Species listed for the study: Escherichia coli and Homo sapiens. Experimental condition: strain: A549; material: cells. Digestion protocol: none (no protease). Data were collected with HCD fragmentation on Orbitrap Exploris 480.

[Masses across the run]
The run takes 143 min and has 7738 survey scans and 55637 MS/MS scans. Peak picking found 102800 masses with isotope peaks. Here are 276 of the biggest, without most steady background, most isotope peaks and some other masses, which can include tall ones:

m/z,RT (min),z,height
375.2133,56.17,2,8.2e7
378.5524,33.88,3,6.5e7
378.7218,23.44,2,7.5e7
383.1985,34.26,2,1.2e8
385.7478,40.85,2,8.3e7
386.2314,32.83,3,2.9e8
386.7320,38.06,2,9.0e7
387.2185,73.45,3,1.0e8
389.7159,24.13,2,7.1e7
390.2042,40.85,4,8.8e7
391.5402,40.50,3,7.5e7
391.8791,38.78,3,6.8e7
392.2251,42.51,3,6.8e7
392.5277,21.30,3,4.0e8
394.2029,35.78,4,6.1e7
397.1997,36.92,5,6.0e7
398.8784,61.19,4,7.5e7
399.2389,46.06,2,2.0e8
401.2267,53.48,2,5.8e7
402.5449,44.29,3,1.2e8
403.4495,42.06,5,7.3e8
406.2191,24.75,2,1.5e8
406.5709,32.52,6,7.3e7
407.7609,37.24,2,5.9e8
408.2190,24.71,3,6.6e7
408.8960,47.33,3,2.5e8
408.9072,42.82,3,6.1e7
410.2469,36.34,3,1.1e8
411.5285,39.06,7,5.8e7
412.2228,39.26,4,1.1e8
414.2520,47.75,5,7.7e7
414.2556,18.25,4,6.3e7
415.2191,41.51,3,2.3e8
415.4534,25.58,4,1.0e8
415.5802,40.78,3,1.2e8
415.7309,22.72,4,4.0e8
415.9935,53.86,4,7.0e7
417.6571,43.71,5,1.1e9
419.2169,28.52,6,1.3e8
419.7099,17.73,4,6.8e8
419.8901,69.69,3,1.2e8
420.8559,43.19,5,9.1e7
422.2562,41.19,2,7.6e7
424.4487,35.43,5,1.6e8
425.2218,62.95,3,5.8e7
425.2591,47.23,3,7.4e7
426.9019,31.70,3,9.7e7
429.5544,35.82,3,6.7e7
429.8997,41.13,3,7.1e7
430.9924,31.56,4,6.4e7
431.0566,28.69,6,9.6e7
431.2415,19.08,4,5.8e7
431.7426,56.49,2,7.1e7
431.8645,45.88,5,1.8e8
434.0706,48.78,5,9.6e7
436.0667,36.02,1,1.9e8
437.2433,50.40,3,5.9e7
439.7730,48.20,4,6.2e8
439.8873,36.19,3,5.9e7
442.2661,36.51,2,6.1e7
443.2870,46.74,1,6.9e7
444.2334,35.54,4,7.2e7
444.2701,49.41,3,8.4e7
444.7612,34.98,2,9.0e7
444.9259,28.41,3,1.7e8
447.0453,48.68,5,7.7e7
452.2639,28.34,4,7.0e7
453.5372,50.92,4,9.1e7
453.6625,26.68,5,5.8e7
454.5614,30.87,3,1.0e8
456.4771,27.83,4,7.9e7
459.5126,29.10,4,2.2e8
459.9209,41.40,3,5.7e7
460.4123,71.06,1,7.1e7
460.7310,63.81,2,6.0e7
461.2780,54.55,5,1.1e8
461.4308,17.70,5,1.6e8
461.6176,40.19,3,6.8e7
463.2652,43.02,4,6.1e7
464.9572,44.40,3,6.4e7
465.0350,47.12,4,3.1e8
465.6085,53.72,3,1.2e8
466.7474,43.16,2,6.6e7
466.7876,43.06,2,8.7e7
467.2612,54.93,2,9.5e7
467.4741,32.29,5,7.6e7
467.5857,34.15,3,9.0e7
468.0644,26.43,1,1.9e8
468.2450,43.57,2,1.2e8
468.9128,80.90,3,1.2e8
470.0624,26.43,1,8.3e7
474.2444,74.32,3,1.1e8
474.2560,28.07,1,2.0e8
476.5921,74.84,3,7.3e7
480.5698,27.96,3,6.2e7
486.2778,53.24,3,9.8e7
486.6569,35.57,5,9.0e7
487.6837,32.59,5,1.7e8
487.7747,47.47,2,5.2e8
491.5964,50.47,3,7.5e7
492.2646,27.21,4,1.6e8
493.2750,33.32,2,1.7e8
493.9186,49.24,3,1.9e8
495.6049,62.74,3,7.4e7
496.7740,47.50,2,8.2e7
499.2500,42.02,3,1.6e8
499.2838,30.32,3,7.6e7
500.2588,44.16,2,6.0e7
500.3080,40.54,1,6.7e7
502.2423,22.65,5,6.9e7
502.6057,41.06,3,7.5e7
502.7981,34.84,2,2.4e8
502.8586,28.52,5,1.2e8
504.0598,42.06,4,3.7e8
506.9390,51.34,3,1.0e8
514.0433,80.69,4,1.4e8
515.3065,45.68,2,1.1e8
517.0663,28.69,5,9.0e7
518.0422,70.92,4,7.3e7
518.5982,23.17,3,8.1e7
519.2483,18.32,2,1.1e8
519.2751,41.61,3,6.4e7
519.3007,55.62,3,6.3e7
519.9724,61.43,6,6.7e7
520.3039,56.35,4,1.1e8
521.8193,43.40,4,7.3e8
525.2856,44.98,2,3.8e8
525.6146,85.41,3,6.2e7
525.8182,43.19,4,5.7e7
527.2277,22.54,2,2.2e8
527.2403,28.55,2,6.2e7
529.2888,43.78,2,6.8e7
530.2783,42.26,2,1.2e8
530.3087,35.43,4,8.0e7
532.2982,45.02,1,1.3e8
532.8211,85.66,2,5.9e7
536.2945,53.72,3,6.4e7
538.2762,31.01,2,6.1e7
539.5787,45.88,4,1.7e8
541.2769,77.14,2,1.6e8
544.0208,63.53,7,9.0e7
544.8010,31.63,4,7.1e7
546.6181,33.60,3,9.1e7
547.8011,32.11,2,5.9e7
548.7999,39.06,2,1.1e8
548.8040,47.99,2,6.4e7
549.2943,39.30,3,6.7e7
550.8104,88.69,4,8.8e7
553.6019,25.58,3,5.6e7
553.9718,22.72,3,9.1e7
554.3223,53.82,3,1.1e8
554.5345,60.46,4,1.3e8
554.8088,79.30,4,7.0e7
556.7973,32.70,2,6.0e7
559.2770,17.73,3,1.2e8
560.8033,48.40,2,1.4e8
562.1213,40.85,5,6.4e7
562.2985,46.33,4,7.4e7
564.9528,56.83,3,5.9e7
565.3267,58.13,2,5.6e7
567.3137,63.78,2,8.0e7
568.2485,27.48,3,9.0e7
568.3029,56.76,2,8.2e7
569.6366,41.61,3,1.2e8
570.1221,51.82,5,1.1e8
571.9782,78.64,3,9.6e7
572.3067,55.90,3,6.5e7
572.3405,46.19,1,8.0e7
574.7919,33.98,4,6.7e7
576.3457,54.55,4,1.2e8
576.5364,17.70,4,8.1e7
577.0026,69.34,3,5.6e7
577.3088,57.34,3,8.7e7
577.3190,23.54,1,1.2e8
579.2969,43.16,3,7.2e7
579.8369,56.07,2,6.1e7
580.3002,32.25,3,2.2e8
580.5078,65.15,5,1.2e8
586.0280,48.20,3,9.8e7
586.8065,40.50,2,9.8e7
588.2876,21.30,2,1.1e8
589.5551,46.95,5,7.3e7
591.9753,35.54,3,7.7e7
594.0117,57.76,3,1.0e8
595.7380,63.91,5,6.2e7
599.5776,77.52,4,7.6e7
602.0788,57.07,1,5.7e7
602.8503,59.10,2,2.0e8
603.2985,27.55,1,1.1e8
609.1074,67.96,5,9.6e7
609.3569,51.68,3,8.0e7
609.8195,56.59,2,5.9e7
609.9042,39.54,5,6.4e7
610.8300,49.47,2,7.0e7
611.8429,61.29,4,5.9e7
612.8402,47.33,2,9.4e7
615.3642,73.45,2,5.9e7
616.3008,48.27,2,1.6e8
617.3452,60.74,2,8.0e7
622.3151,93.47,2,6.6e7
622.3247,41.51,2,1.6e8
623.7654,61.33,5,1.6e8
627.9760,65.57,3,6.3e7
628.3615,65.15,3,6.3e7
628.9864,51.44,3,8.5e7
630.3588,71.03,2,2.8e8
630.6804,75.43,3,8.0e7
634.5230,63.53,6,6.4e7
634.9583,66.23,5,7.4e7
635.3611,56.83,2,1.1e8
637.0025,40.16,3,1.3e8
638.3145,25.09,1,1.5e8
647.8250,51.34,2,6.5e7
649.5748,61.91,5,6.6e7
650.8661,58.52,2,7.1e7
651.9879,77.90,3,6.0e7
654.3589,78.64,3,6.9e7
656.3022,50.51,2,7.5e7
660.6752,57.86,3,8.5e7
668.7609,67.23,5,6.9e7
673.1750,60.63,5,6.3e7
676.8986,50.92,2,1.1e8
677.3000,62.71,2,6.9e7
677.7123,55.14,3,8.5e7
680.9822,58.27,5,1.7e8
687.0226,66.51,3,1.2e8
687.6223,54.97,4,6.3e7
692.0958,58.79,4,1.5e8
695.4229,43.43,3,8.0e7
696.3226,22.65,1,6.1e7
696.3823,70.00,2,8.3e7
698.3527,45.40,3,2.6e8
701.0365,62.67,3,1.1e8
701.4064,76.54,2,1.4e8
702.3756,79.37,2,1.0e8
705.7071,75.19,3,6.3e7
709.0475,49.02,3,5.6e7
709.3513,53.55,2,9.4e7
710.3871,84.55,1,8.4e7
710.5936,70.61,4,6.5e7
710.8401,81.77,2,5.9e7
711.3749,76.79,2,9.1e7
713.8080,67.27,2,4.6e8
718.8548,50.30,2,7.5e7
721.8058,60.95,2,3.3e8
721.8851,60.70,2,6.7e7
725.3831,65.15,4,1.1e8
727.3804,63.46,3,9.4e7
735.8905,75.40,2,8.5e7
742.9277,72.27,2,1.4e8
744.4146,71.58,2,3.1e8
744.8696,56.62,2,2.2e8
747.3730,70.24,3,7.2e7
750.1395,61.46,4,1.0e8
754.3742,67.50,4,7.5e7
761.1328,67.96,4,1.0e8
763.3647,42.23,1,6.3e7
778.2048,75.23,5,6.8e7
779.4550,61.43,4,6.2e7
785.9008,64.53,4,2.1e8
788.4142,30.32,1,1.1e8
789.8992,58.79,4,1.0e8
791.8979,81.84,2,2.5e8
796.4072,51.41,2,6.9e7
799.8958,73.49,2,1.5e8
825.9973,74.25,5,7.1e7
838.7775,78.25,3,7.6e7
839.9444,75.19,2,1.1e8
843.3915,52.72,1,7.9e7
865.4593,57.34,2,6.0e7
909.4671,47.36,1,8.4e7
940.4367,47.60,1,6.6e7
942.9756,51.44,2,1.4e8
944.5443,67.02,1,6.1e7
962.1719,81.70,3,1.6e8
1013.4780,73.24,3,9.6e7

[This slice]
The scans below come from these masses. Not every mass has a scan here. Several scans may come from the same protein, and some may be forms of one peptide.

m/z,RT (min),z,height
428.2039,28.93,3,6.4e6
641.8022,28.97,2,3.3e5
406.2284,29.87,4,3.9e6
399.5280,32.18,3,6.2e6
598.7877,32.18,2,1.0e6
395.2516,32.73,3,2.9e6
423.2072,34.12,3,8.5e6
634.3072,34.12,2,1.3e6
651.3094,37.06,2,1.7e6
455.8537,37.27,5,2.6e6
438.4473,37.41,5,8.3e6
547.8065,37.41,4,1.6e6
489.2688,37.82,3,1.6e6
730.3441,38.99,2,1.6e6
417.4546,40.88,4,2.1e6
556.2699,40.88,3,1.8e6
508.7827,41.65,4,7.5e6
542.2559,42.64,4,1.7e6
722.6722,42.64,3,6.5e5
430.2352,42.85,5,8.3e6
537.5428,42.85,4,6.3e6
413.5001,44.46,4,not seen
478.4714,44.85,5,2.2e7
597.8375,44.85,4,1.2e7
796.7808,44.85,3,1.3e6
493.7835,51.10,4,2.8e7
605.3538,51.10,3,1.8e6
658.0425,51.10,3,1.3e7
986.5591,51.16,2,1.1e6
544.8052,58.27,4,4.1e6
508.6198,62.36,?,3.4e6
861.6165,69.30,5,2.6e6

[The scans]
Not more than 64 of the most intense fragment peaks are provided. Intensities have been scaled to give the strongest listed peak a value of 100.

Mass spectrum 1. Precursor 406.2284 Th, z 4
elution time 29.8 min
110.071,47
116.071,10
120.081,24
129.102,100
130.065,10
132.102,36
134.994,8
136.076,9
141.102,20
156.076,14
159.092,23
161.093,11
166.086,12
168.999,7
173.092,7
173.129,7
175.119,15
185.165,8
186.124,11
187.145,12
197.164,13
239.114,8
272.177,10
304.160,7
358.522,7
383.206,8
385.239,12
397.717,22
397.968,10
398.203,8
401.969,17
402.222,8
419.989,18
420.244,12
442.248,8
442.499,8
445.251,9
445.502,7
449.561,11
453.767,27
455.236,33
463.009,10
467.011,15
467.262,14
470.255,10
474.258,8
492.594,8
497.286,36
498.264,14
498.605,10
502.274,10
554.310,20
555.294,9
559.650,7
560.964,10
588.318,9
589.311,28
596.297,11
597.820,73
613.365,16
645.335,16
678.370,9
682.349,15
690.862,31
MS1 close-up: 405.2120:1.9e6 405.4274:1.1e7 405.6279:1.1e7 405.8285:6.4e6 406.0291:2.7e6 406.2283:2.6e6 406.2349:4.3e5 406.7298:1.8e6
What each peak is: y1 +R = 175.119, y5 = 613.365, y6++ +R = 385.239, y7++ +H = 453.767, y8++ +S = 497.286, y9++ +N = 554.310, y10++ +S = 597.820, y11++ +W = 690.862, y12+++ +L = 498.605, y7-NH3++ = 445.251, y10-NH3++ = 589.311, y11-NH3++ = 682.349, b4-NH3 = 498.264, p-NH3++++ = 401.969, int. RPE = 383.206, H immonium = 110.071, W immonium = 159.092, p-NH3++++ 13C = 402.222
Sequences that fit:
1. KLWSNSHRPELVR, 99%
Protein: Aldo-keto reductase family 1 member C2 (AKR1C2, P52895)

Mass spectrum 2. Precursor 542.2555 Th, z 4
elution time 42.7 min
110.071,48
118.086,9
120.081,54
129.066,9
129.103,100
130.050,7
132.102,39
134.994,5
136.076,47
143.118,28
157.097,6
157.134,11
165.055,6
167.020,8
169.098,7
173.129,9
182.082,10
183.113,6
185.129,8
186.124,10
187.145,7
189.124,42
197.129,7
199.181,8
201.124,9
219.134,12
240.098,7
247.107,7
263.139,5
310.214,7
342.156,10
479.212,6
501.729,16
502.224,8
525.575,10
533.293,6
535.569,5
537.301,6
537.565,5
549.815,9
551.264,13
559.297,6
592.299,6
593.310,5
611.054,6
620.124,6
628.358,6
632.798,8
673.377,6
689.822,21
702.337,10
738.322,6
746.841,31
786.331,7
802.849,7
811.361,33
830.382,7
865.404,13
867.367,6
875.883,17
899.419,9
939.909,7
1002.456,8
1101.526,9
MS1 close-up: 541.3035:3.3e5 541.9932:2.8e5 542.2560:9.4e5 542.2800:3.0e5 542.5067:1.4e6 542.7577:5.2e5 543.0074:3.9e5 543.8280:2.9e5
What each peak is: y1 +L = 132.102, y2 +G = 189.124, b3 +GFH = 342.156, b4 +H = 479.212, b5 +I = 592.299, b8 +DSA = 865.404, b9 +H = 1002.456, b9++ = 501.729, b10 +V = 1101.526, b10++ = 551.264, b11++ +Y = 632.798, b12++ +N = 689.822, b13++ +N = 746.841, b14++ +E = 811.361, b15++ +E = 875.883, b16++ +Q = 939.909, b13-NH3++ = 738.322, b14-NH3++ = 802.849, b15-NH3++ = 867.367, int. VG-CO = 129.103, int. VG = 157.097, int. VY = 263.139, H immonium = 110.071, F immonium = 120.081, Y immonium = 136.076
Sequences that fit:
1. GFHHIDSAHVYNNEEQVGL, 99%
Protein: Aldo-keto reductase family 1 member C2 (AKR1C2, P52895)

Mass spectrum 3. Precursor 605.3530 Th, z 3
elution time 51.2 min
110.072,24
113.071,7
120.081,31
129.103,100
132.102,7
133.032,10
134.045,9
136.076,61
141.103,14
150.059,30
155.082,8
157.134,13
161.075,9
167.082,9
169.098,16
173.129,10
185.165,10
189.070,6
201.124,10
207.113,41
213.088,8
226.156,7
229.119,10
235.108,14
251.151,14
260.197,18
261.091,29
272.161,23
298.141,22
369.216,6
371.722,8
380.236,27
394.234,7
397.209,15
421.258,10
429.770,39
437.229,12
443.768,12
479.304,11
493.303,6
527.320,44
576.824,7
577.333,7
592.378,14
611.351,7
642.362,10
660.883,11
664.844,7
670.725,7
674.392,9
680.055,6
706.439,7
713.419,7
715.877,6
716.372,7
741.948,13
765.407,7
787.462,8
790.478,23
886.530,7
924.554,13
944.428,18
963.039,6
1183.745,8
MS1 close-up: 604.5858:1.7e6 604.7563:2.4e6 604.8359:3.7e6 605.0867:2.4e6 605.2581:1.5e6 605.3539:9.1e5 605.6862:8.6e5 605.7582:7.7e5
What each peak is: y1 +L = 132.102, y2 +K = 260.197, y11 = 1183.745, y11++ = 592.378, y14++ +AEV = 741.948, y15++ +P = 790.478, y15+++ = 527.320, b2 +YA = 235.108, a2 = 207.113, int. PAE = 298.141, int. PAEV = 397.209, Y immonium = 136.076
Sequences that fit:
1. YAPAEVPKSKALEAVKL, 90%
Protein: Aldo-keto reductase family 1 member C2 (AKR1C2, P52895)

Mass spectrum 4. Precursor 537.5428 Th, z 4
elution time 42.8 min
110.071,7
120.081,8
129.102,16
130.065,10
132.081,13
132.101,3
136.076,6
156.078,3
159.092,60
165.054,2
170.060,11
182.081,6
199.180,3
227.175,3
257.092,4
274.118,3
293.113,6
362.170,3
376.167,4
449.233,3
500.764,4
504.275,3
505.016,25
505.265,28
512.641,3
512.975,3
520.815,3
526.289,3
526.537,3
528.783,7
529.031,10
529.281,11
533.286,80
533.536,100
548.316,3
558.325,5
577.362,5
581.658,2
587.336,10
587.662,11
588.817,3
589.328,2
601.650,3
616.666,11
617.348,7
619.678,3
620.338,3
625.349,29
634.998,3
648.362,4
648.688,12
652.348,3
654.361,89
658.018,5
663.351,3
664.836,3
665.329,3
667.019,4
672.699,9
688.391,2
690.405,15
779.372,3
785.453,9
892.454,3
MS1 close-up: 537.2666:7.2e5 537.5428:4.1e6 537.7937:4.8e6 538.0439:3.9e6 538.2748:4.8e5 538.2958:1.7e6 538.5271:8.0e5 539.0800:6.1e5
What each peak is: y1 +L = 132.101, y4 +ERS = 504.275, y6 +AL = 688.391, y7 +P = 785.453, y9++ +VR = 520.815, y10++ +L = 577.362, y12++ +PE = 690.405, y13+++ +R = 512.641, y14+++ +H = 558.325, y15+++ +S = 587.336, y16+++ +N = 625.349, y17+++ +S = 654.361, b2 +WS = 274.118, b17+++ = 672.699, b6-NH3++ = 376.167, p-NH3++++ = 533.286, H immonium = 110.071, W immonium = 159.092, y13+++ 13C = 512.975, p-NH3++++ 13C = 533.536
Sequences that fit:
1. WSNSHRPELVRPALERSL, 99%
Protein: Aldo-keto reductase family 1 member C2 (AKR1C2, P52895)

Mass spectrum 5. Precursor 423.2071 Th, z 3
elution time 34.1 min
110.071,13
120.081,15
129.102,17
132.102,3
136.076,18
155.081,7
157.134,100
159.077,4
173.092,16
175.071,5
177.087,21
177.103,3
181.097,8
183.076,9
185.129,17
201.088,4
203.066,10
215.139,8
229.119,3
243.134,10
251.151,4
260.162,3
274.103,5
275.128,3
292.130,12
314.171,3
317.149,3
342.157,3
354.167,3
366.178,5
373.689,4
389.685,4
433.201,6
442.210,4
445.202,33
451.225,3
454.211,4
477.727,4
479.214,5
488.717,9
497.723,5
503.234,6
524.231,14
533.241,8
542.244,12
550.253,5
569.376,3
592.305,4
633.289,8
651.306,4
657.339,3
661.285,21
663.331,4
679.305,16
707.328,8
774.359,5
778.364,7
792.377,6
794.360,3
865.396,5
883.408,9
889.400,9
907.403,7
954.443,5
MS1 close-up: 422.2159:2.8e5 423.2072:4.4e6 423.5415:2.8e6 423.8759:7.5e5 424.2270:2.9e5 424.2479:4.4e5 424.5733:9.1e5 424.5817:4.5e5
What each peak is: y2 +SA = 177.087, y8 = 883.408, y8++ = 442.210, y9 +A = 954.443, y9++ = 477.727, y10++ +E = 542.244, b2 +AI = 185.129, b3 +E = 314.171, y2-H2O = 159.077, y3-H2O = 274.103, y8-H2O = 865.396, y8-H2O++ = 433.201, y10-H2O++ = 533.241, a2 = 157.134, int. EA-CO = 173.092, int. DS-CO = 175.071, int. EA-H2O = 183.076, int. EA = 201.088, int. DS = 203.066, int. IE-CO = 215.139, int. ID = 229.119, int. IE = 243.134, int. HI = 251.151, int. GFH = 342.157, int. HID = 366.178, int. GFHH = 479.214, int. HHID = 503.234, H immonium = 110.071, F immonium = 120.081
Sequences that fit:
1. AIEAGFHHIDSA, 90%
Protein: Aldo-keto reductase family 1 member C2 (AKR1C2, P52895)

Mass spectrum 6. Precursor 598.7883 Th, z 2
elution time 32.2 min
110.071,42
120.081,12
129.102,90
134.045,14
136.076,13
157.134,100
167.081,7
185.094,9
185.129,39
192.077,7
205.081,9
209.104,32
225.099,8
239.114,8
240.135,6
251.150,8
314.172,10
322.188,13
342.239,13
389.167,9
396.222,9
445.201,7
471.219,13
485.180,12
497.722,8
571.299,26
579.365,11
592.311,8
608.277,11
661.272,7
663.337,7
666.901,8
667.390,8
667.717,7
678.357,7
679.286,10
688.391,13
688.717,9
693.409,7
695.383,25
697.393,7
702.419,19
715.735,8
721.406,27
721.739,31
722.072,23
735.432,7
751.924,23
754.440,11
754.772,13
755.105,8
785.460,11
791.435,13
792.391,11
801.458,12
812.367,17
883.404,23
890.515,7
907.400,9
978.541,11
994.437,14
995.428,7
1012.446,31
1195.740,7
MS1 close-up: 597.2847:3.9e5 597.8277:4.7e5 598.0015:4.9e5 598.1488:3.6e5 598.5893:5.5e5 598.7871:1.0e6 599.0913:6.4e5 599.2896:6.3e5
Relative to scan 5, this peptide measures about 71.04 Da lighter. Recurring here: scan 5's b2 and b3. Moved by the same mass: scan 5's y8 to 812.367 (y7 here), y9 to 883.404 (y8 here).
What each peak is: y4 = 471.219, y5 +H = 608.277, y7 +GF = 812.367, y8 +A = 883.404, y9 +E = 1012.446, b2 +AI = 185.129, b3 +E = 314.172, y9-H2O = 994.437, y9-H2O++ = 497.722, a2 = 157.134, H immonium = 110.071, F immonium = 120.081
Sequences that fit:
1. AIEAGFHHIDS, 99%
Protein: Aldo-keto reductase family 1 member C2 (AKR1C2, P52895)

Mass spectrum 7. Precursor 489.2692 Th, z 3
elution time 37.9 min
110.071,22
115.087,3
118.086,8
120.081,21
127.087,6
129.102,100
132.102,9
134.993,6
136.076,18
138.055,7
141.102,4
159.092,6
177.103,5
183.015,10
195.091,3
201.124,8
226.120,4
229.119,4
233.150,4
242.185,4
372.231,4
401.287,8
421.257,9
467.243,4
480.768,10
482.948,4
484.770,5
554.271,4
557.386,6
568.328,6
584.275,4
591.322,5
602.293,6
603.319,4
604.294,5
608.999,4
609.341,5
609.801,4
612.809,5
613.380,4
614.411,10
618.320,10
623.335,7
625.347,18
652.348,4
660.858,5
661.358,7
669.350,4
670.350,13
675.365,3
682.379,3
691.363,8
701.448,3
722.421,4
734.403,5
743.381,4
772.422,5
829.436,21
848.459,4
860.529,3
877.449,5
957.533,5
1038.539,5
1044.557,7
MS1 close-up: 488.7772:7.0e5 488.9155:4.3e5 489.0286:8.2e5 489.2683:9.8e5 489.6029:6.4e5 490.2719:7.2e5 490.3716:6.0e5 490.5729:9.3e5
What each peak is: y1 +V = 118.086, y9 = 1038.539, y10++ +W = 612.809, y11++ +L = 669.350, b2 +KL = 242.185, b10++ = 618.320, y8-H2O++ = 467.243, y10-NH3++ = 604.294, b10-NH3++ = 609.801, H immonium = 110.071, W immonium = 159.092
Sequences that fit:
1. KLWSNSHRPELV, 90%
Protein: Aldo-keto reductase family 1 member C2 (AKR1C2, P52895)
Another precursor seems to contribute: KKDLKTGHSKGFGFVRF [z=4] - y3 = 421.257, y4 = 568.328, y5 = 625.347, y7 = 829.436, y8 = 957.533, y9 = 1044.557

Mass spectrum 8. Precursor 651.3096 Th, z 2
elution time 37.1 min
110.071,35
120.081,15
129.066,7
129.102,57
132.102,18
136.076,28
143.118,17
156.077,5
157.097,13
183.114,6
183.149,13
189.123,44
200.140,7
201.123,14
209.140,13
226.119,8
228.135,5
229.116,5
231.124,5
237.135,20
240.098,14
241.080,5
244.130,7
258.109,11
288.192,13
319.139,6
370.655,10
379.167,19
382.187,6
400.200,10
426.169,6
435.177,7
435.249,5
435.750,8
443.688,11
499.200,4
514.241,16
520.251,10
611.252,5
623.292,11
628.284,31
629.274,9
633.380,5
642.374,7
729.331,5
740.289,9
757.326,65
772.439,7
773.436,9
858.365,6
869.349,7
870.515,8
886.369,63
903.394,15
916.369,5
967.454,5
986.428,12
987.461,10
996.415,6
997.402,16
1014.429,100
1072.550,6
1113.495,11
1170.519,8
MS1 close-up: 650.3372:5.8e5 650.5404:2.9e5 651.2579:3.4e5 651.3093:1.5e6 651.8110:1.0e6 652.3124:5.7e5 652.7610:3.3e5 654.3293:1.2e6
Against scan 2, the neutral mass is about 864.39 Da lighter. The peaks in common include scan 2's y1 and y2. Moved by the same mass, divided by the ion's charge: scan 2's b10 to 237.135 (b2 here), b14++ to 379.167 (b6++ here), b15++ to 443.688 (b7++ here).
What each peak is: y1 +L = 132.102, y2 +G = 189.123, y3 +V = 288.192, b2 +HV = 237.135, b3 +Y = 400.200, b4 +N = 514.241, b5 +N = 628.284, b6 +E = 757.326, b6++ = 379.167, b7 +E = 886.369, b7++ = 443.688, b8 +Q = 1014.429, b9 +V = 1113.495, b10 +G = 1170.519, b3-H2O = 382.187, b5-NH3 = 611.252, b6-NH3++ = 370.655, b7-NH3 = 869.349, b7-NH3++ = 435.177, b8-H2O = 996.415, b8-NH3 = 997.402, b8-NH3++ = 499.200, a2 = 209.140, a6 = 729.331, a8 = 986.428, int. VG-CO = 129.102, int. VG = 157.097, int. QV-CO = 200.140, int. QV = 228.135, int. EQ-H2O = 240.098, int. EQ = 258.109, H immonium = 110.071, Y immonium = 136.076
Sequences that fit:
1. HVYNNEEQVGL, 99%
Protein: Aldo-keto reductase family 1 member C2 (AKR1C2, P52895)

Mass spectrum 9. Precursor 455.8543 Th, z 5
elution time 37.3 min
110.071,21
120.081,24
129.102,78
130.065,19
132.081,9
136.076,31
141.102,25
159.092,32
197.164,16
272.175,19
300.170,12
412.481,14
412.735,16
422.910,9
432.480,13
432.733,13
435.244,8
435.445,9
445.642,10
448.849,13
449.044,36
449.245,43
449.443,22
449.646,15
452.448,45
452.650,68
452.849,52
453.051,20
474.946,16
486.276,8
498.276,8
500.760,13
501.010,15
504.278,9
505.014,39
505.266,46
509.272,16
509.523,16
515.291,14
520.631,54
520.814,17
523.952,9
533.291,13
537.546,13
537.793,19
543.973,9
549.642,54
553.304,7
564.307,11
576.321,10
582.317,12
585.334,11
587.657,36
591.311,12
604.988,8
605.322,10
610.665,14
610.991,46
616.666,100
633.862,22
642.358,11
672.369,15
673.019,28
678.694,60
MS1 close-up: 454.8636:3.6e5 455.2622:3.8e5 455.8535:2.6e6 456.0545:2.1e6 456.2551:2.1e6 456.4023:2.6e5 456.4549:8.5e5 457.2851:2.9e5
What each peak is: y4 = 504.278, y6 +PA = 672.369, y9++ +LVR = 520.814, y10++ +E = 585.334, y11++ +P = 633.862, y11+++ = 422.910, y12+++ +R = 474.946, y13+++ +H = 520.631, y14+++ +S = 549.642, y15+++ +N = 587.657, y16+++ +S = 616.666, y17+++ +W = 678.694, b8++ = 505.266, b4-NH3 = 498.276, p-NH3^5 = 452.448, H immonium = 110.071, W immonium = 159.092, p-NH3^5 13C = 452.650, p-NH3^5 13C2 = 452.849, p-NH3^5 13C3 = 453.051
Sequences that fit:
1. KLWSNSHRPELVRPALERS, 99%
Protein: Aldo-keto reductase family 1 member C2 (AKR1C2, P52895)

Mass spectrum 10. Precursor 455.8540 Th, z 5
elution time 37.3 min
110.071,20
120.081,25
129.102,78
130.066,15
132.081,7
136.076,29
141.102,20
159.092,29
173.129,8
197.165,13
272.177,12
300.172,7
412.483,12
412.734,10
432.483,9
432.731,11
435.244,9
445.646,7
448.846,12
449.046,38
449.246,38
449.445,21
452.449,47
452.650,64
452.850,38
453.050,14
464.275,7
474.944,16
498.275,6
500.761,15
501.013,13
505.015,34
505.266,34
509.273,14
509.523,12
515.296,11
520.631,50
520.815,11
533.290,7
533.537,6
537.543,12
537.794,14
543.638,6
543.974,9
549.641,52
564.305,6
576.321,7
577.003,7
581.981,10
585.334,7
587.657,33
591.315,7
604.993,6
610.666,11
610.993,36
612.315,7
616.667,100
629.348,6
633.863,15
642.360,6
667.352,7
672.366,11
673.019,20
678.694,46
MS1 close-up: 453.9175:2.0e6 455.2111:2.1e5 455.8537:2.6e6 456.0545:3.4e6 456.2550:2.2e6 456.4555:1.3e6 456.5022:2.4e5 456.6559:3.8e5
Same precursor as scan 9 and at about the same time. Recurring here: that scan's y10++, y11++, y12+++, y13+++, y14+++, y15+++, y16+++ and y17+++.
What each peak is: y6 = 672.366, y8++ +VR = 464.275, y9++ +L = 520.815, y10++ +E = 585.334, y11++ +P = 633.863, y12+++ +R = 474.944, y13+++ +H = 520.631, y14+++ +S = 549.641, y15+++ +N = 587.657, y16+++ +S = 616.667, y17+++ +W = 678.694, b4 = 515.296, b5 +N = 629.348, b8++ +SHR = 505.266, b4-NH3 = 498.275, b5-NH3 = 612.315, p-NH3^5 = 452.449, int. LW-CO = 272.177, int. LW = 300.172, H immonium = 110.071, W immonium = 159.092, p-NH3^5 13C = 452.650, p-NH3^5 13C2 = 452.850, p-NH3^5 13C3 = 453.050
Sequences that fit:
1. KLWSNSHRPELVRPALERS, 99%
Protein: Aldo-keto reductase family 1 member C2 (AKR1C2, P52895)

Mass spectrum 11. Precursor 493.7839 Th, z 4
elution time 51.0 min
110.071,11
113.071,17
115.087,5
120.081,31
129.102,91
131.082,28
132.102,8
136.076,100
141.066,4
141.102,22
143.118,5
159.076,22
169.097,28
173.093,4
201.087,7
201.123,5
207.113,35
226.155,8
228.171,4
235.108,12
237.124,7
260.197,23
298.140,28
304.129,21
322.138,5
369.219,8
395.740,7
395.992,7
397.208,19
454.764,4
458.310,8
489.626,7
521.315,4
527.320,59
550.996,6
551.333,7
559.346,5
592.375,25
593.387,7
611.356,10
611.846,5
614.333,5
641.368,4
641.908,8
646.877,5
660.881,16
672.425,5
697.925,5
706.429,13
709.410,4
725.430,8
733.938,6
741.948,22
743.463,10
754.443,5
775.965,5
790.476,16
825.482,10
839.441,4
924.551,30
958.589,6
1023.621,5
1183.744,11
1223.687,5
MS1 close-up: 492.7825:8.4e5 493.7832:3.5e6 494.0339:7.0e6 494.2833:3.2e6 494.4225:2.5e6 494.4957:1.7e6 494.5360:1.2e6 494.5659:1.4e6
Relative to scan 3, the neutral mass is about 158.07 Da heavier. Recurring here: scan 3's y1, y2, y11, y11++, y14++, y15++ and y15+++.
What each peak is: y1 +L = 132.102, y2 +K = 260.197, y5 +EAV = 559.346, y6 +L = 672.425, y7 +A = 743.463, y9 +SK = 958.589, y11 +PK = 1183.744, y11++ = 592.375, y12++ +V = 641.908, y13++ +E = 706.429, y14++ +A = 741.948, y15++ +P = 790.476, y15+++ = 527.320, y16+++ +A = 550.996, b2 +GT = 159.076, b3 +Y = 322.138, b18+++ = 614.333, y13-NH3++ = 697.925, b2-H2O = 141.066, b3-H2O = 304.129, a2 = 131.082, int. AP-CO = 141.102, int. AP = 169.097, int. AE-CO = 173.093, int. AE = 201.087, int. YA-CO = 207.113, int. PK = 226.155, int. VK = 228.171, int. YA = 235.108, int. PAE = 298.140, int. PAEV = 397.208, Y immonium = 136.076, y16+++ 13C = 551.333
Sequences that fit:
1. GTYAPAEVPKSKALEAVKL, 99%
Protein: Aldo-keto reductase family 1 member C2 (AKR1C2, P52895)

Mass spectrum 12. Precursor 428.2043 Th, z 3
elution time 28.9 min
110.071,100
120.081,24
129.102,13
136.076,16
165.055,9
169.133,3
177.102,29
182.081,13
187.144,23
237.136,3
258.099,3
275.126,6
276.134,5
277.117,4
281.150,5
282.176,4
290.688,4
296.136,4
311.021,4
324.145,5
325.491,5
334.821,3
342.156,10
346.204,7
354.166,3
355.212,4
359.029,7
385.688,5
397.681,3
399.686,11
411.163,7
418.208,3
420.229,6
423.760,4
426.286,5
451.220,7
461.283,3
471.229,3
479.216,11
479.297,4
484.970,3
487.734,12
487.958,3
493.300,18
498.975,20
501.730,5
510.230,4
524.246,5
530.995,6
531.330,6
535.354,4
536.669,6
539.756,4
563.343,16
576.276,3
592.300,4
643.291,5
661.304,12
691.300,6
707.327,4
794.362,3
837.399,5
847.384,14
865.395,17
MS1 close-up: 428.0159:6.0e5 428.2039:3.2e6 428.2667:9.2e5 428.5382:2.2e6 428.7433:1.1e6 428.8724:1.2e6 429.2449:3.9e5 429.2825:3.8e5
Relative to scan 2, the neutral mass is about 883.40 Da lighter. The peaks in common include scan 2's b3, b4, b5, b8 and b9++.
What each peak is: y1 +Y = 182.081, y2 +V = 281.150, y3 +H = 418.208, y5 +SA = 576.276, y6 +D = 691.300, y8++ +HI = 471.229, y9++ +H = 539.756, b3 +GFH = 342.156, b4 +H = 479.216, b5 +I = 592.300, b6 +D = 707.327, b6++ = 354.166, b7 +S = 794.362, b7++ = 397.681, b8 +A = 865.395, b9++ +H = 501.730, b3-H2O = 324.145, b8-H2O = 847.384, a2 = 177.102, a4 = 451.220, a8 = 837.399, int. HV = 237.136, int. HH = 275.126, int. SAH = 296.136, int. DSAH = 411.163, H immonium = 110.071, F immonium = 120.081, Y immonium = 136.076
Sequences that fit:
1. GFHHIDSAHVY, 99%
Protein: Aldo-keto reductase family 1 member C2 (AKR1C2, P52895)

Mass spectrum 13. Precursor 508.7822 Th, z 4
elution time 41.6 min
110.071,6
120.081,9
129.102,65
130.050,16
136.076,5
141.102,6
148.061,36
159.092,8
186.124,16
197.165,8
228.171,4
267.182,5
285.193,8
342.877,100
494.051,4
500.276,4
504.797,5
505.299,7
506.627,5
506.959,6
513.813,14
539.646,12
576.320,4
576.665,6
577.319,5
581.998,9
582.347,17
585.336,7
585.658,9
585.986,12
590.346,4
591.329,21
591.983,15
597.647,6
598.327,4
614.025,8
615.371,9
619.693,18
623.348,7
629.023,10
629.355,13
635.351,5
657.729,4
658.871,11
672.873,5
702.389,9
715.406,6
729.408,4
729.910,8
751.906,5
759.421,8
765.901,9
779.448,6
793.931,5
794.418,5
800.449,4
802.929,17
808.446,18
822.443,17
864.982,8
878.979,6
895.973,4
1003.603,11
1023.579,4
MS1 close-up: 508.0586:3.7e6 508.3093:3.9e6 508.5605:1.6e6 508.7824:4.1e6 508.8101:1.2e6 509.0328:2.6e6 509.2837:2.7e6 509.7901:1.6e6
Relative to scan 1, this peptide measures about 410.22 Da heavier. Shifted by that mass, divided by the ion's charge: scan 1's y1 to 585.336 (y5 here), y5 to 1023.579 (y9 here), y6++ to 590.346 (y10++ here), y7++ to 658.871 (y11++ here), y8++ to 702.389 (y12++ here).
What each peak is: y1 +E = 148.061, y5 = 585.336, y9 = 1023.579, y10++ +R = 590.346, y11++ +H = 658.871, y12++ +S = 702.389, y13++ +N = 759.421, y14++ +S = 802.929, y15++ +W = 895.973, y15+++ = 597.647, y16+++ +L = 635.351, b15+++ = 591.329, b16+++ +L = 629.023, y1-H2O = 130.050, y14-NH3++ = 794.418, b13-NH3++ = 793.931, H immonium = 110.071, W immonium = 159.092, b16+++ 13C = 629.355
Sequences that fit:
1. KLWSNSHRPELVRPALE, 99%
Protein: Aldo-keto reductase family 1 member C2 (AKR1C2, P52895)

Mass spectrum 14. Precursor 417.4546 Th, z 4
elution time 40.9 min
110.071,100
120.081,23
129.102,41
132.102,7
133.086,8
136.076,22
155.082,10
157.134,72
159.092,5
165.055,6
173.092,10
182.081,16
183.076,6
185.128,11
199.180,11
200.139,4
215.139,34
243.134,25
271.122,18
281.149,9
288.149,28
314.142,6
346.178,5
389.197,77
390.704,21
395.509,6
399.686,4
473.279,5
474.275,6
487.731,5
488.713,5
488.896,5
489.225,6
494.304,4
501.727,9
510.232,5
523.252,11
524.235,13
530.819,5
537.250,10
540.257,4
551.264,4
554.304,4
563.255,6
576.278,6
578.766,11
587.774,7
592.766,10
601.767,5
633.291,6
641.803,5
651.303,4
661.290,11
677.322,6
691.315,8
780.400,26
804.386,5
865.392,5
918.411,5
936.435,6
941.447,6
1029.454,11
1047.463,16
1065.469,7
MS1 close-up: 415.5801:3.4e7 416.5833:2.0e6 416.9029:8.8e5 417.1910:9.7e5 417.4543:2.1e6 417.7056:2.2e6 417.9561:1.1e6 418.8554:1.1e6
Compared with scan 12, this peptide measures about 384.20 Da heavier. The peaks in common include that scan's y1, y2 and y5.
What each peak is: y1 +Y = 182.081, y2 +V = 281.149, y5 +SAH = 576.278, y7 +ID = 804.386, y8 +H = 941.447, y11++ +GFH = 641.803, y12++ +A = 677.322, b2 +AI = 185.128, a2 = 157.134, H immonium = 110.071, F immonium = 120.081, Y immonium = 136.076
Sequences that fit:
1. AIEAGFHHIDSAHVY, 99%
Protein: Aldo-keto reductase family 1 member C2 (AKR1C2, P52895)

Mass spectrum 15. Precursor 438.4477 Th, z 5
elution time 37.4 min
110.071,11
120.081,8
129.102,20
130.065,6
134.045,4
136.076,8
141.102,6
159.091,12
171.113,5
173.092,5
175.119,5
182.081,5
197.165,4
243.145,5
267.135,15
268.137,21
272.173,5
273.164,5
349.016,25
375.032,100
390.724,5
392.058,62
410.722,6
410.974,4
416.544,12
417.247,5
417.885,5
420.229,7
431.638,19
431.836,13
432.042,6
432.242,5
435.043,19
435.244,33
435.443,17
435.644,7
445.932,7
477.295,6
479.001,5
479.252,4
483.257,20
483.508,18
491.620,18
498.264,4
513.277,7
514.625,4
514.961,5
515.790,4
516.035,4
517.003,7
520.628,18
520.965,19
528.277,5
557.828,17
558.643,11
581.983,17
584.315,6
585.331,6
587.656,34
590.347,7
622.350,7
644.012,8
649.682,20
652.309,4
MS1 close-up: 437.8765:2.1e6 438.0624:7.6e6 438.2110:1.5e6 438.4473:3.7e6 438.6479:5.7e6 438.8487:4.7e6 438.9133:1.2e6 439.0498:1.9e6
Against scan 10, the neutral mass is about 87.03 Da lighter. Moved by the same mass, divided by the ion's charge: scan 10's y6 to 585.331 (y5 here), y9++ to 477.295 (y8++ here), y11++ to 590.347 (y10++ here), y12+++ to 445.932 (y11+++ here), y13+++ to 491.620 (y12+++ here).
What each peak is: y1 +R = 175.119, y3 +LE = 417.247, y5 +PA = 585.331, y8++ +LVR = 477.295, y10++ +PE = 590.347, y11+++ +R = 445.932, y12+++ +H = 491.620, y13+++ +S = 520.628, y14+++ +N = 558.643, y15+++ +S = 587.656, y16+++ +W = 649.682, b12+++ = 483.257, b4-NH3 = 498.264, p-NH3^5 = 435.043, H immonium = 110.071, W immonium = 159.091, p-NH3^5 13C = 435.244, p-NH3^5 13C2 = 435.443, p-NH3^5 13C3 = 435.644, y13+++ 13C = 520.965
Sequences that fit:
1. KLWSNSHRPELVRPALER, 99%
Protein: Aldo-keto reductase family 1 member C2 (AKR1C2, P52895)

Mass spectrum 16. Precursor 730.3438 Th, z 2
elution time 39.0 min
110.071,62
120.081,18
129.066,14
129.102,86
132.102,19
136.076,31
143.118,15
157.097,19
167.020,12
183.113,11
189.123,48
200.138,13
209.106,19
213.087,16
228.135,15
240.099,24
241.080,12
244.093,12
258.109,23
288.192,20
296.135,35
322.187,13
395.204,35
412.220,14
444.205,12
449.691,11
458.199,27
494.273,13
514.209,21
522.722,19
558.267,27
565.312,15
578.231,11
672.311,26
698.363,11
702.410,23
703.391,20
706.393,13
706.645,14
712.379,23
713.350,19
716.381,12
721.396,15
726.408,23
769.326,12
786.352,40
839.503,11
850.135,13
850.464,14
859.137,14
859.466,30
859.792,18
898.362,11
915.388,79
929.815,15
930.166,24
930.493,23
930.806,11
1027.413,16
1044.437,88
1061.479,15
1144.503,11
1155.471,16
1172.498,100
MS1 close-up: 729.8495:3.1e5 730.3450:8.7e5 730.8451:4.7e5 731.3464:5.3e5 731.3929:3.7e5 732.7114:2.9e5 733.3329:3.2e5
Against scan 8, the neutral mass is about 158.07 Da heavier. Shared peaks include that scan's y1, y2 and y3. Shifted by that mass: that scan's b2 to 395.204 (b4 here), b3 to 558.267 (b5 here), b4 to 672.311 (b6 here), b5 to 786.352 (b7 here), b6 to 915.388 (b8 here).
What each peak is: y1 +L = 132.102, y2 +G = 189.123, y3 +V = 288.192, b3 +SAH = 296.135, b4 +V = 395.204, b5 +Y = 558.267, b6 +N = 672.311, b7 +N = 786.352, b8 +E = 915.388, b8++ = 458.199, b9 +E = 1044.437, b9++ = 522.722, b10 +Q = 1172.498, b7-NH3 = 769.326, b8-NH3 = 898.362, b8-NH3++ = 449.691, b9-NH3 = 1027.413, b9-NH3++ = 514.209, b10-NH3 = 1155.471, a10 = 1144.503, int. VG-CO = 129.102, int. VG = 157.097, int. QV-CO = 200.138, int. QV = 228.135, int. EQ-H2O = 240.099, int. NE = 244.093, int. EQ = 258.109, H immonium = 110.071, Y immonium = 136.076
Sequences that fit:
1. SAHVYNNEEQVGL, 99%
Protein: Aldo-keto reductase family 1 member C2 (AKR1C2, P52895)

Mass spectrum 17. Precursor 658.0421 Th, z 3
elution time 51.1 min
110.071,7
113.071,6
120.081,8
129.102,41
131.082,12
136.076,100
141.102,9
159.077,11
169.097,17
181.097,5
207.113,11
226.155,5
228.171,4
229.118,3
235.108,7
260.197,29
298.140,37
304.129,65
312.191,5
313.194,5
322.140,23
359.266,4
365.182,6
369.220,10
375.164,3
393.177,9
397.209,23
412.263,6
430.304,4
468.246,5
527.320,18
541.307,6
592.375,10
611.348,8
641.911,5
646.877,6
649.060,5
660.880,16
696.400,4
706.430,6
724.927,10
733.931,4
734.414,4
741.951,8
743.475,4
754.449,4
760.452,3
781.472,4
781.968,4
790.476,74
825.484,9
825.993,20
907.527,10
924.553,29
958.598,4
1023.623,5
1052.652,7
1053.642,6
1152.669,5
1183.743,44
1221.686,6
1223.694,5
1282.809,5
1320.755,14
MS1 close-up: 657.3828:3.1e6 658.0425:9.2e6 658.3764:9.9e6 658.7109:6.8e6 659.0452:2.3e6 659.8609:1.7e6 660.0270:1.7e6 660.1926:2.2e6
Same neutral mass as scan 11, at another charge and at about the same time. Recurring here: that scan's y2, y9, y11, y11++, y12++, y13++, y14++ and y15++.
What each peak is: y2 +KL = 260.197, y3 +V = 359.266, y4 +A = 430.304, y9 = 958.598, y11 +PK = 1183.743, y11++ = 592.375, y12 +V = 1282.809, y12++ = 641.911, y13++ +E = 706.430, y14++ +A = 741.951, y15++ +P = 790.476, y16++ +A = 825.993, y17++ +Y = 907.527, b2 +GT = 159.077, b3 +Y = 322.140, b4 +A = 393.177, y15-H2O++ = 781.472, y15-NH3++ = 781.968, b3-H2O = 304.129, b4-H2O = 375.164, a2 = 131.082, a4 = 365.182, int. AP-CO = 141.102, int. AP = 169.097, int. YA-CO = 207.113, int. PK = 226.155, int. VK = 228.171, int. EV = 229.118, int. YA = 235.108, int. PAE = 298.140, int. PAEV = 397.209, Y immonium = 136.076
Sequences that fit:
1. GTYAPAEVPKSKALEAVKL, 99%
Protein: Aldo-keto reductase family 1 member C2 (AKR1C2, P52895)

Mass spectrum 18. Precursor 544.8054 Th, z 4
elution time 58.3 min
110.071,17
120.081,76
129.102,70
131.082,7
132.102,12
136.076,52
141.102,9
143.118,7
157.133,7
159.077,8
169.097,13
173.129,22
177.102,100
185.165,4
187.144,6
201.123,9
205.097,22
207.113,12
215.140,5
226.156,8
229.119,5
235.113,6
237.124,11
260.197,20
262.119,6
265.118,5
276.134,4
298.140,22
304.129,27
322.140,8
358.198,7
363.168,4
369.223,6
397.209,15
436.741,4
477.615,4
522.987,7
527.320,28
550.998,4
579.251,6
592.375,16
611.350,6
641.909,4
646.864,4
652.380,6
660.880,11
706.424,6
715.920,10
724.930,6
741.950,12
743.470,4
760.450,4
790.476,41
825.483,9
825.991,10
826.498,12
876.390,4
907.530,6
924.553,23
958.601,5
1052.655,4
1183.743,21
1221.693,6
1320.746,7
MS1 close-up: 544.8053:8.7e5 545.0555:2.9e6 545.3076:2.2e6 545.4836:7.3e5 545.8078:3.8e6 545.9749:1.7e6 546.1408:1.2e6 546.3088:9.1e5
Compared with scan 11, the neutral mass is about 204.09 Da heavier. Shared peaks include that scan's y11, y11++, y12++, y13++, y14++, y15++, y15+++ and y16+++. Moved by the same mass: scan 11's b2 to 363.168 (b4 here).
What each peak is: y1 +L = 132.102, y2 +K = 260.197, y7 = 743.470, y9 +SK = 958.601, y11 +PK = 1183.743, y11++ = 592.375, y12++ +V = 641.909, y13++ +E = 706.424, y14++ +A = 741.950, y15++ +P = 790.476, y15+++ = 527.320, y16++ +A = 825.991, y16+++ = 550.998, y17++ +Y = 907.530, b2 +GF = 205.097, b3 +G = 262.119, b4 +T = 363.168, b6-H2O = 579.251, b9-H2O = 876.390, a2 = 177.102, int. GT-CO = 131.082, int. AP-CO = 141.102, int. GT = 159.077, int. AP = 169.097, int. EV-CO = 201.123, int. PK = 226.156, int. EV = 229.119, int. TY-CO = 237.124, int. TY = 265.118, int. PAE = 298.140, int. GTY-H2O = 304.129, int. GTY = 322.140, int. PAEV = 397.209, F immonium = 120.081, Y immonium = 136.076, y16++ 13C = 826.498
Sequences that fit:
1. GFGTYAPAEVPKSKALEAVKL, 99%
Protein: Aldo-keto reductase family 1 member C2 (AKR1C2, P52895)

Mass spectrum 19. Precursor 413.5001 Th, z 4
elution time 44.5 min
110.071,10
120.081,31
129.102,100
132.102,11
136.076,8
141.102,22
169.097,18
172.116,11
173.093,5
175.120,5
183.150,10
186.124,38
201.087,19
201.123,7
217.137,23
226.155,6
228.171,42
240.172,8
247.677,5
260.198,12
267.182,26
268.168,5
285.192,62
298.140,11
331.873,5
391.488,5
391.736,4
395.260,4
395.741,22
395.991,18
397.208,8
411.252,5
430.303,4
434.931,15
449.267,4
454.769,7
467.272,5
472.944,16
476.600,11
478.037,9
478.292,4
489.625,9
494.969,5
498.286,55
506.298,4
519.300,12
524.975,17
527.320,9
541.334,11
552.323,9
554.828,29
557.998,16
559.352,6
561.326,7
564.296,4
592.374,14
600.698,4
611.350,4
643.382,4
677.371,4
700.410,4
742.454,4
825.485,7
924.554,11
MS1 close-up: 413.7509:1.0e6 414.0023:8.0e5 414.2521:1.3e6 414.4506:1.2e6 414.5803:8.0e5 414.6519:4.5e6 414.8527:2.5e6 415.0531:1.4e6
Relative to scan 3, this peptide measures about 163.07 Da lighter. Recurring here: scan 3's y1, y2, y11++ and y15+++.
What each peak is: y1 +L = 132.102, y2 +K = 260.198, y4 +AV = 430.303, y5 +E = 559.352, y11++ = 592.374, y14+++ +AEV = 494.969, y15+++ +P = 527.320, y15++++ = 395.741, b2 +AP = 169.097, b9++ = 454.769, b12++ +ALE = 611.350, y5-H2O = 541.334, a2 = 141.102, y15++++ 13C = 395.991
Sequences that fit:
1. APAEVPKSKALEAVKL, 90%
Protein: Aldo-keto reductase family 1 member C2 (AKR1C2, P52895)

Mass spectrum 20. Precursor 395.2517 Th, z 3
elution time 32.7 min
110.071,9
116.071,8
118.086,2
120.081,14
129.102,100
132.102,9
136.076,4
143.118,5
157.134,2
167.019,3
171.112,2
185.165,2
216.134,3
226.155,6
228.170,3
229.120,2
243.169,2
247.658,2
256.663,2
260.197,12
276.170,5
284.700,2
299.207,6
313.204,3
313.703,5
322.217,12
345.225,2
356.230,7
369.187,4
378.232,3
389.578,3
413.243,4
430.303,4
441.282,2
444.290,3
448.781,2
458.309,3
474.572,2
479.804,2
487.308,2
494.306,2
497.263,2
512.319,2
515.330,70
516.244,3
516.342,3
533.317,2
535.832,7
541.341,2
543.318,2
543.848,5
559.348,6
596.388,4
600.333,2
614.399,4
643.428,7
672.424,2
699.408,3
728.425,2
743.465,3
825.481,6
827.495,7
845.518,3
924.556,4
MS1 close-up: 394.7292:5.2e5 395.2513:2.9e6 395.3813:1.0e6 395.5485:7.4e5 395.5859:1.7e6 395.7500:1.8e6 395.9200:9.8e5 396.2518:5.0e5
Compared with scan 19, this peptide measures about 467.24 Da lighter. Recurring here: that scan's y1, y2, y4 and y5.
What each peak is: y1 +L = 132.102, y2 +K = 260.197, y4 +AV = 430.303, y5 +E = 559.348, y6 +L = 672.424, y7 +A = 743.465, y9++ +SK = 479.804, y10++ +K = 543.848, b2 +PK = 226.155, b4 +SK = 441.282, b5 +A = 512.319, b5++ = 256.663, b6++ +L = 313.204, b8 +EA = 825.481, b8++ = 413.243, b9 +V = 924.556, y2-NH3 = 243.169, b5-H2O = 494.306, b5-H2O++ = 247.658, p-NH3+++ = 389.578
Sequences that fit:
1. PKSKALEAVKL, 99%
Protein: Aldo-keto reductase family 1 member C2 (AKR1C2, P52895)

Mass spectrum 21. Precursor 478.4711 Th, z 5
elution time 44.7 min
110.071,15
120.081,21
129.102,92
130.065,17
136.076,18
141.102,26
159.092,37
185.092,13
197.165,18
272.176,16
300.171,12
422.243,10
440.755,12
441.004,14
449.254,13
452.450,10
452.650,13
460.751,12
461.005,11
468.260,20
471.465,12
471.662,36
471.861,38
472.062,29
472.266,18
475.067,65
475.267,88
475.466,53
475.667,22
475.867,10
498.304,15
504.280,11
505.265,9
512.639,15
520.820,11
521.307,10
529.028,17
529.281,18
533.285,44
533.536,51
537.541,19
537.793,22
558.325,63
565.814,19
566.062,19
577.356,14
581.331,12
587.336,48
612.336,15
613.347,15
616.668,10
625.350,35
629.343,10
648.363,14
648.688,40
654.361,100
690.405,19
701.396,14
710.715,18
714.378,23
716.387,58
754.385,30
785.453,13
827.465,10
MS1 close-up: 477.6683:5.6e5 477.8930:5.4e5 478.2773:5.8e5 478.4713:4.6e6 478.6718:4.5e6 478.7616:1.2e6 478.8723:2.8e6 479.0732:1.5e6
Relative to scan 9, the neutral mass is about 113.08 Da heavier. The peaks in common include scan 9's b8++. Moved by the same mass, divided by the ion's charge: scan 9's y6 to 785.453 (y7 here), y9++ to 577.356 (y10++ here), y11++ to 690.405 (y12++ here), y12+++ to 512.639 (y13+++ here), y13+++ to 558.325 (y14+++ here).
What each peak is: y4 = 504.280, y7 +PAL = 785.453, y10++ +LVR = 577.356, y12++ +PE = 690.405, y13+++ +R = 512.639, y14+++ +H = 558.325, y15+++ +S = 587.336, y16+++ +N = 625.350, y17+++ +S = 654.361, y18+++ +W = 716.387, b5 = 629.343, b8++ +SHR = 505.265, p-NH3^5 = 475.067, int. ELVR = 498.304, H immonium = 110.071, W immonium = 159.092, p-NH3^5 13C = 475.267, p-NH3^5 13C2 = 475.466, p-NH3^5 13C3 = 475.667
Sequences that fit:
1. KLWSNSHRPELVRPALERSL, 99%
Protein: Aldo-keto reductase family 1 member C2 (AKR1C2, P52895)

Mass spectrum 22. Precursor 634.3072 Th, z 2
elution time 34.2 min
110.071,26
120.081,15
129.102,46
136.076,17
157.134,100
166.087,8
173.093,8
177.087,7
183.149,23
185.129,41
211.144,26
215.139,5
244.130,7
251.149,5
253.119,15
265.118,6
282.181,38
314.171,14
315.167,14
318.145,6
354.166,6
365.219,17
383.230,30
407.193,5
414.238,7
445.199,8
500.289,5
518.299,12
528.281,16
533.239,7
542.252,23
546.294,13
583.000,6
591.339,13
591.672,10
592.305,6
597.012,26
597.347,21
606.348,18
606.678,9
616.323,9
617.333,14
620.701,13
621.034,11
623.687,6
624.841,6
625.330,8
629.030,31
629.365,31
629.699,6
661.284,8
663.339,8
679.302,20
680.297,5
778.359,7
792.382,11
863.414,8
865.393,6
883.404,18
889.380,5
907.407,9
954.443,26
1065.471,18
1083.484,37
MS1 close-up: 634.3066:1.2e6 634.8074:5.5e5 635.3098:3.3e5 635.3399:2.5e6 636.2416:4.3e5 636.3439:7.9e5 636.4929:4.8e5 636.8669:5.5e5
Same neutral mass as scan 5, in a different charge state and at about the same time. The peaks in common include that scan's b2, b3, y2, y8 and y9.
What each peak is: y2 +SA = 177.087, y5 +HID = 542.252, y8 +GFH = 883.404, y9 +A = 954.443, y10 +E = 1083.484, b2 +AI = 185.129, b3 +E = 314.171, b8 = 863.414, y8-H2O = 865.393, y10-H2O = 1065.471, y10-H2O++ = 533.239, a2 = 157.134, H immonium = 110.071, F immonium = 120.081
Sequences that fit:
1. AIEAGFHHIDSA, 99%
Protein: Aldo-keto reductase family 1 member C2 (AKR1C2, P52895)

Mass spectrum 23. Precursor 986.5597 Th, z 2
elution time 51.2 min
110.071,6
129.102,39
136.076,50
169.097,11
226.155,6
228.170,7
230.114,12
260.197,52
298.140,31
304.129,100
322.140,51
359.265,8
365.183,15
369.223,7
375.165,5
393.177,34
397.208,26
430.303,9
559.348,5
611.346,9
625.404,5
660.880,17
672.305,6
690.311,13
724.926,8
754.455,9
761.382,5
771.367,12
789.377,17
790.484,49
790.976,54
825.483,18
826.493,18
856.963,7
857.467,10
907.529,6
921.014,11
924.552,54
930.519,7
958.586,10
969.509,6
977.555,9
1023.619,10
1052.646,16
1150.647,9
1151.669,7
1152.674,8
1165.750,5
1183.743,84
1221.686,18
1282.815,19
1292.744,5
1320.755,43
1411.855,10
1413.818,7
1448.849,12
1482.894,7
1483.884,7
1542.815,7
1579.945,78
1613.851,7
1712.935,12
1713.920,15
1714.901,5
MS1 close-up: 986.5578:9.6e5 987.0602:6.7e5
The same neutral mass as scan 17, in a different charge state and at about the same time. Shared peaks include scan 17's y2, y3, y4, y9, y11, y12, y15++ and y17++.
What each peak is: y2 +KL = 260.197, y3 +V = 359.265, y4 +A = 430.303, y5 +E = 559.348, y9 = 958.586, y11 +PK = 1183.743, y12 +V = 1282.815, y13 +E = 1411.855, y14 +A = 1482.894, y15 +P = 1579.945, y15++ = 790.484, y17++ +YA = 907.529, b3 +GTY = 322.140, b4 +A = 393.177, b7 +PAE = 690.311, b8 +V = 789.377, b15 = 1542.815, b16 +A = 1613.851, b17 +V = 1712.935, b17++ = 856.963, b18++ +K = 921.014, b3-H2O = 304.129, b4-H2O = 375.165, b7-H2O = 672.305, b8-H2O = 771.367, a4 = 365.183, a8 = 761.382, p-H2O++ = 977.555, int. AP = 169.097, int. PK = 226.155, int. VK = 228.170, int. PAE = 298.140, int. PAEV = 397.208, int. PKSKAL = 625.404, Y immonium = 136.076, b17++ 13C = 857.467, y14 13C = 1483.884
Sequences that fit:
1. GTYAPAEVPKSKALEAVKL, 99%
Protein: Aldo-keto reductase family 1 member C2 (AKR1C2, P52895)

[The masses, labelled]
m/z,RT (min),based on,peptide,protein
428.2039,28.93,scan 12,GFHHIDSAHVY,AKR1C2
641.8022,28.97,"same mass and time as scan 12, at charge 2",GFHHIDSAHVY,AKR1C2
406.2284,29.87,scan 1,KLWSNSHRPELVR,AKR1C2
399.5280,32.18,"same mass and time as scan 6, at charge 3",AIEAGFHHIDS,AKR1C2
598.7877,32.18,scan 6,AIEAGFHHIDS,AKR1C2
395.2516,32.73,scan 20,PKSKALEAVKL,AKR1C2
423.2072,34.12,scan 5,AIEAGFHHIDSA,AKR1C2
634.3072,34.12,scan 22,AIEAGFHHIDSA,AKR1C2
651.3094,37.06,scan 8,HVYNNEEQVGL,AKR1C2
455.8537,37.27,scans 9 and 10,KLWSNSHRPELVRPALERS,AKR1C2
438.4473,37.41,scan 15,KLWSNSHRPELVRPALER,AKR1C2
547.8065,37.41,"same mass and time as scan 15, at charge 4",KLWSNSHRPELVRPALER,AKR1C2
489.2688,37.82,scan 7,KLWSNSHRPELV,AKR1C2
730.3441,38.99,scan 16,SAHVYNNEEQVGL,AKR1C2
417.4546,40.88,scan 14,AIEAGFHHIDSAHVY,AKR1C2
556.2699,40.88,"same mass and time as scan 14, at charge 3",AIEAGFHHIDSAHVY,AKR1C2
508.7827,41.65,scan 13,KLWSNSHRPELVRPALE,AKR1C2
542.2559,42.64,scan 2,GFHHIDSAHVYNNEEQVGL,AKR1C2
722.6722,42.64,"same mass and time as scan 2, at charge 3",GFHHIDSAHVYNNEEQVGL,AKR1C2
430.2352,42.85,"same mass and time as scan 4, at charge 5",WSNSHRPELVRPALERSL,AKR1C2
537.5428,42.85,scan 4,WSNSHRPELVRPALERSL,AKR1C2
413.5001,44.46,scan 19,APAEVPKSKALEAVKL,AKR1C2
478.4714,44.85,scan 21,KLWSNSHRPELVRPALERSL,AKR1C2
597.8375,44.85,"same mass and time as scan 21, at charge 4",KLWSNSHRPELVRPALERSL,AKR1C2
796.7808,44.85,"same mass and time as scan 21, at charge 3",KLWSNSHRPELVRPALERSL,AKR1C2
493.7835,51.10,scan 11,GTYAPAEVPKSKALEAVKL,AKR1C2
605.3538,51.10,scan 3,YAPAEVPKSKALEAVKL,AKR1C2
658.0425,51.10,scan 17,GTYAPAEVPKSKALEAVKL,AKR1C2
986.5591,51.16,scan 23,GTYAPAEVPKSKALEAVKL,AKR1C2
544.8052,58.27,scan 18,GFGTYAPAEVPKSKALEAVKL,AKR1C2
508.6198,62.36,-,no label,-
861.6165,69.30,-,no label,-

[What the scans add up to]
- Scans 1, 2, 3, 4, 5, 6, 7, 8, 9, 10, 11, 12, 13, 14, 15, 16, 17, 18, 19, 20, 21, 22 and 23: 19 peptides of Aldo-keto reductase family 1 member C2 (AKR1C2, P52895). These scans cover residues 20-63 and 84-103 of its 323 residues.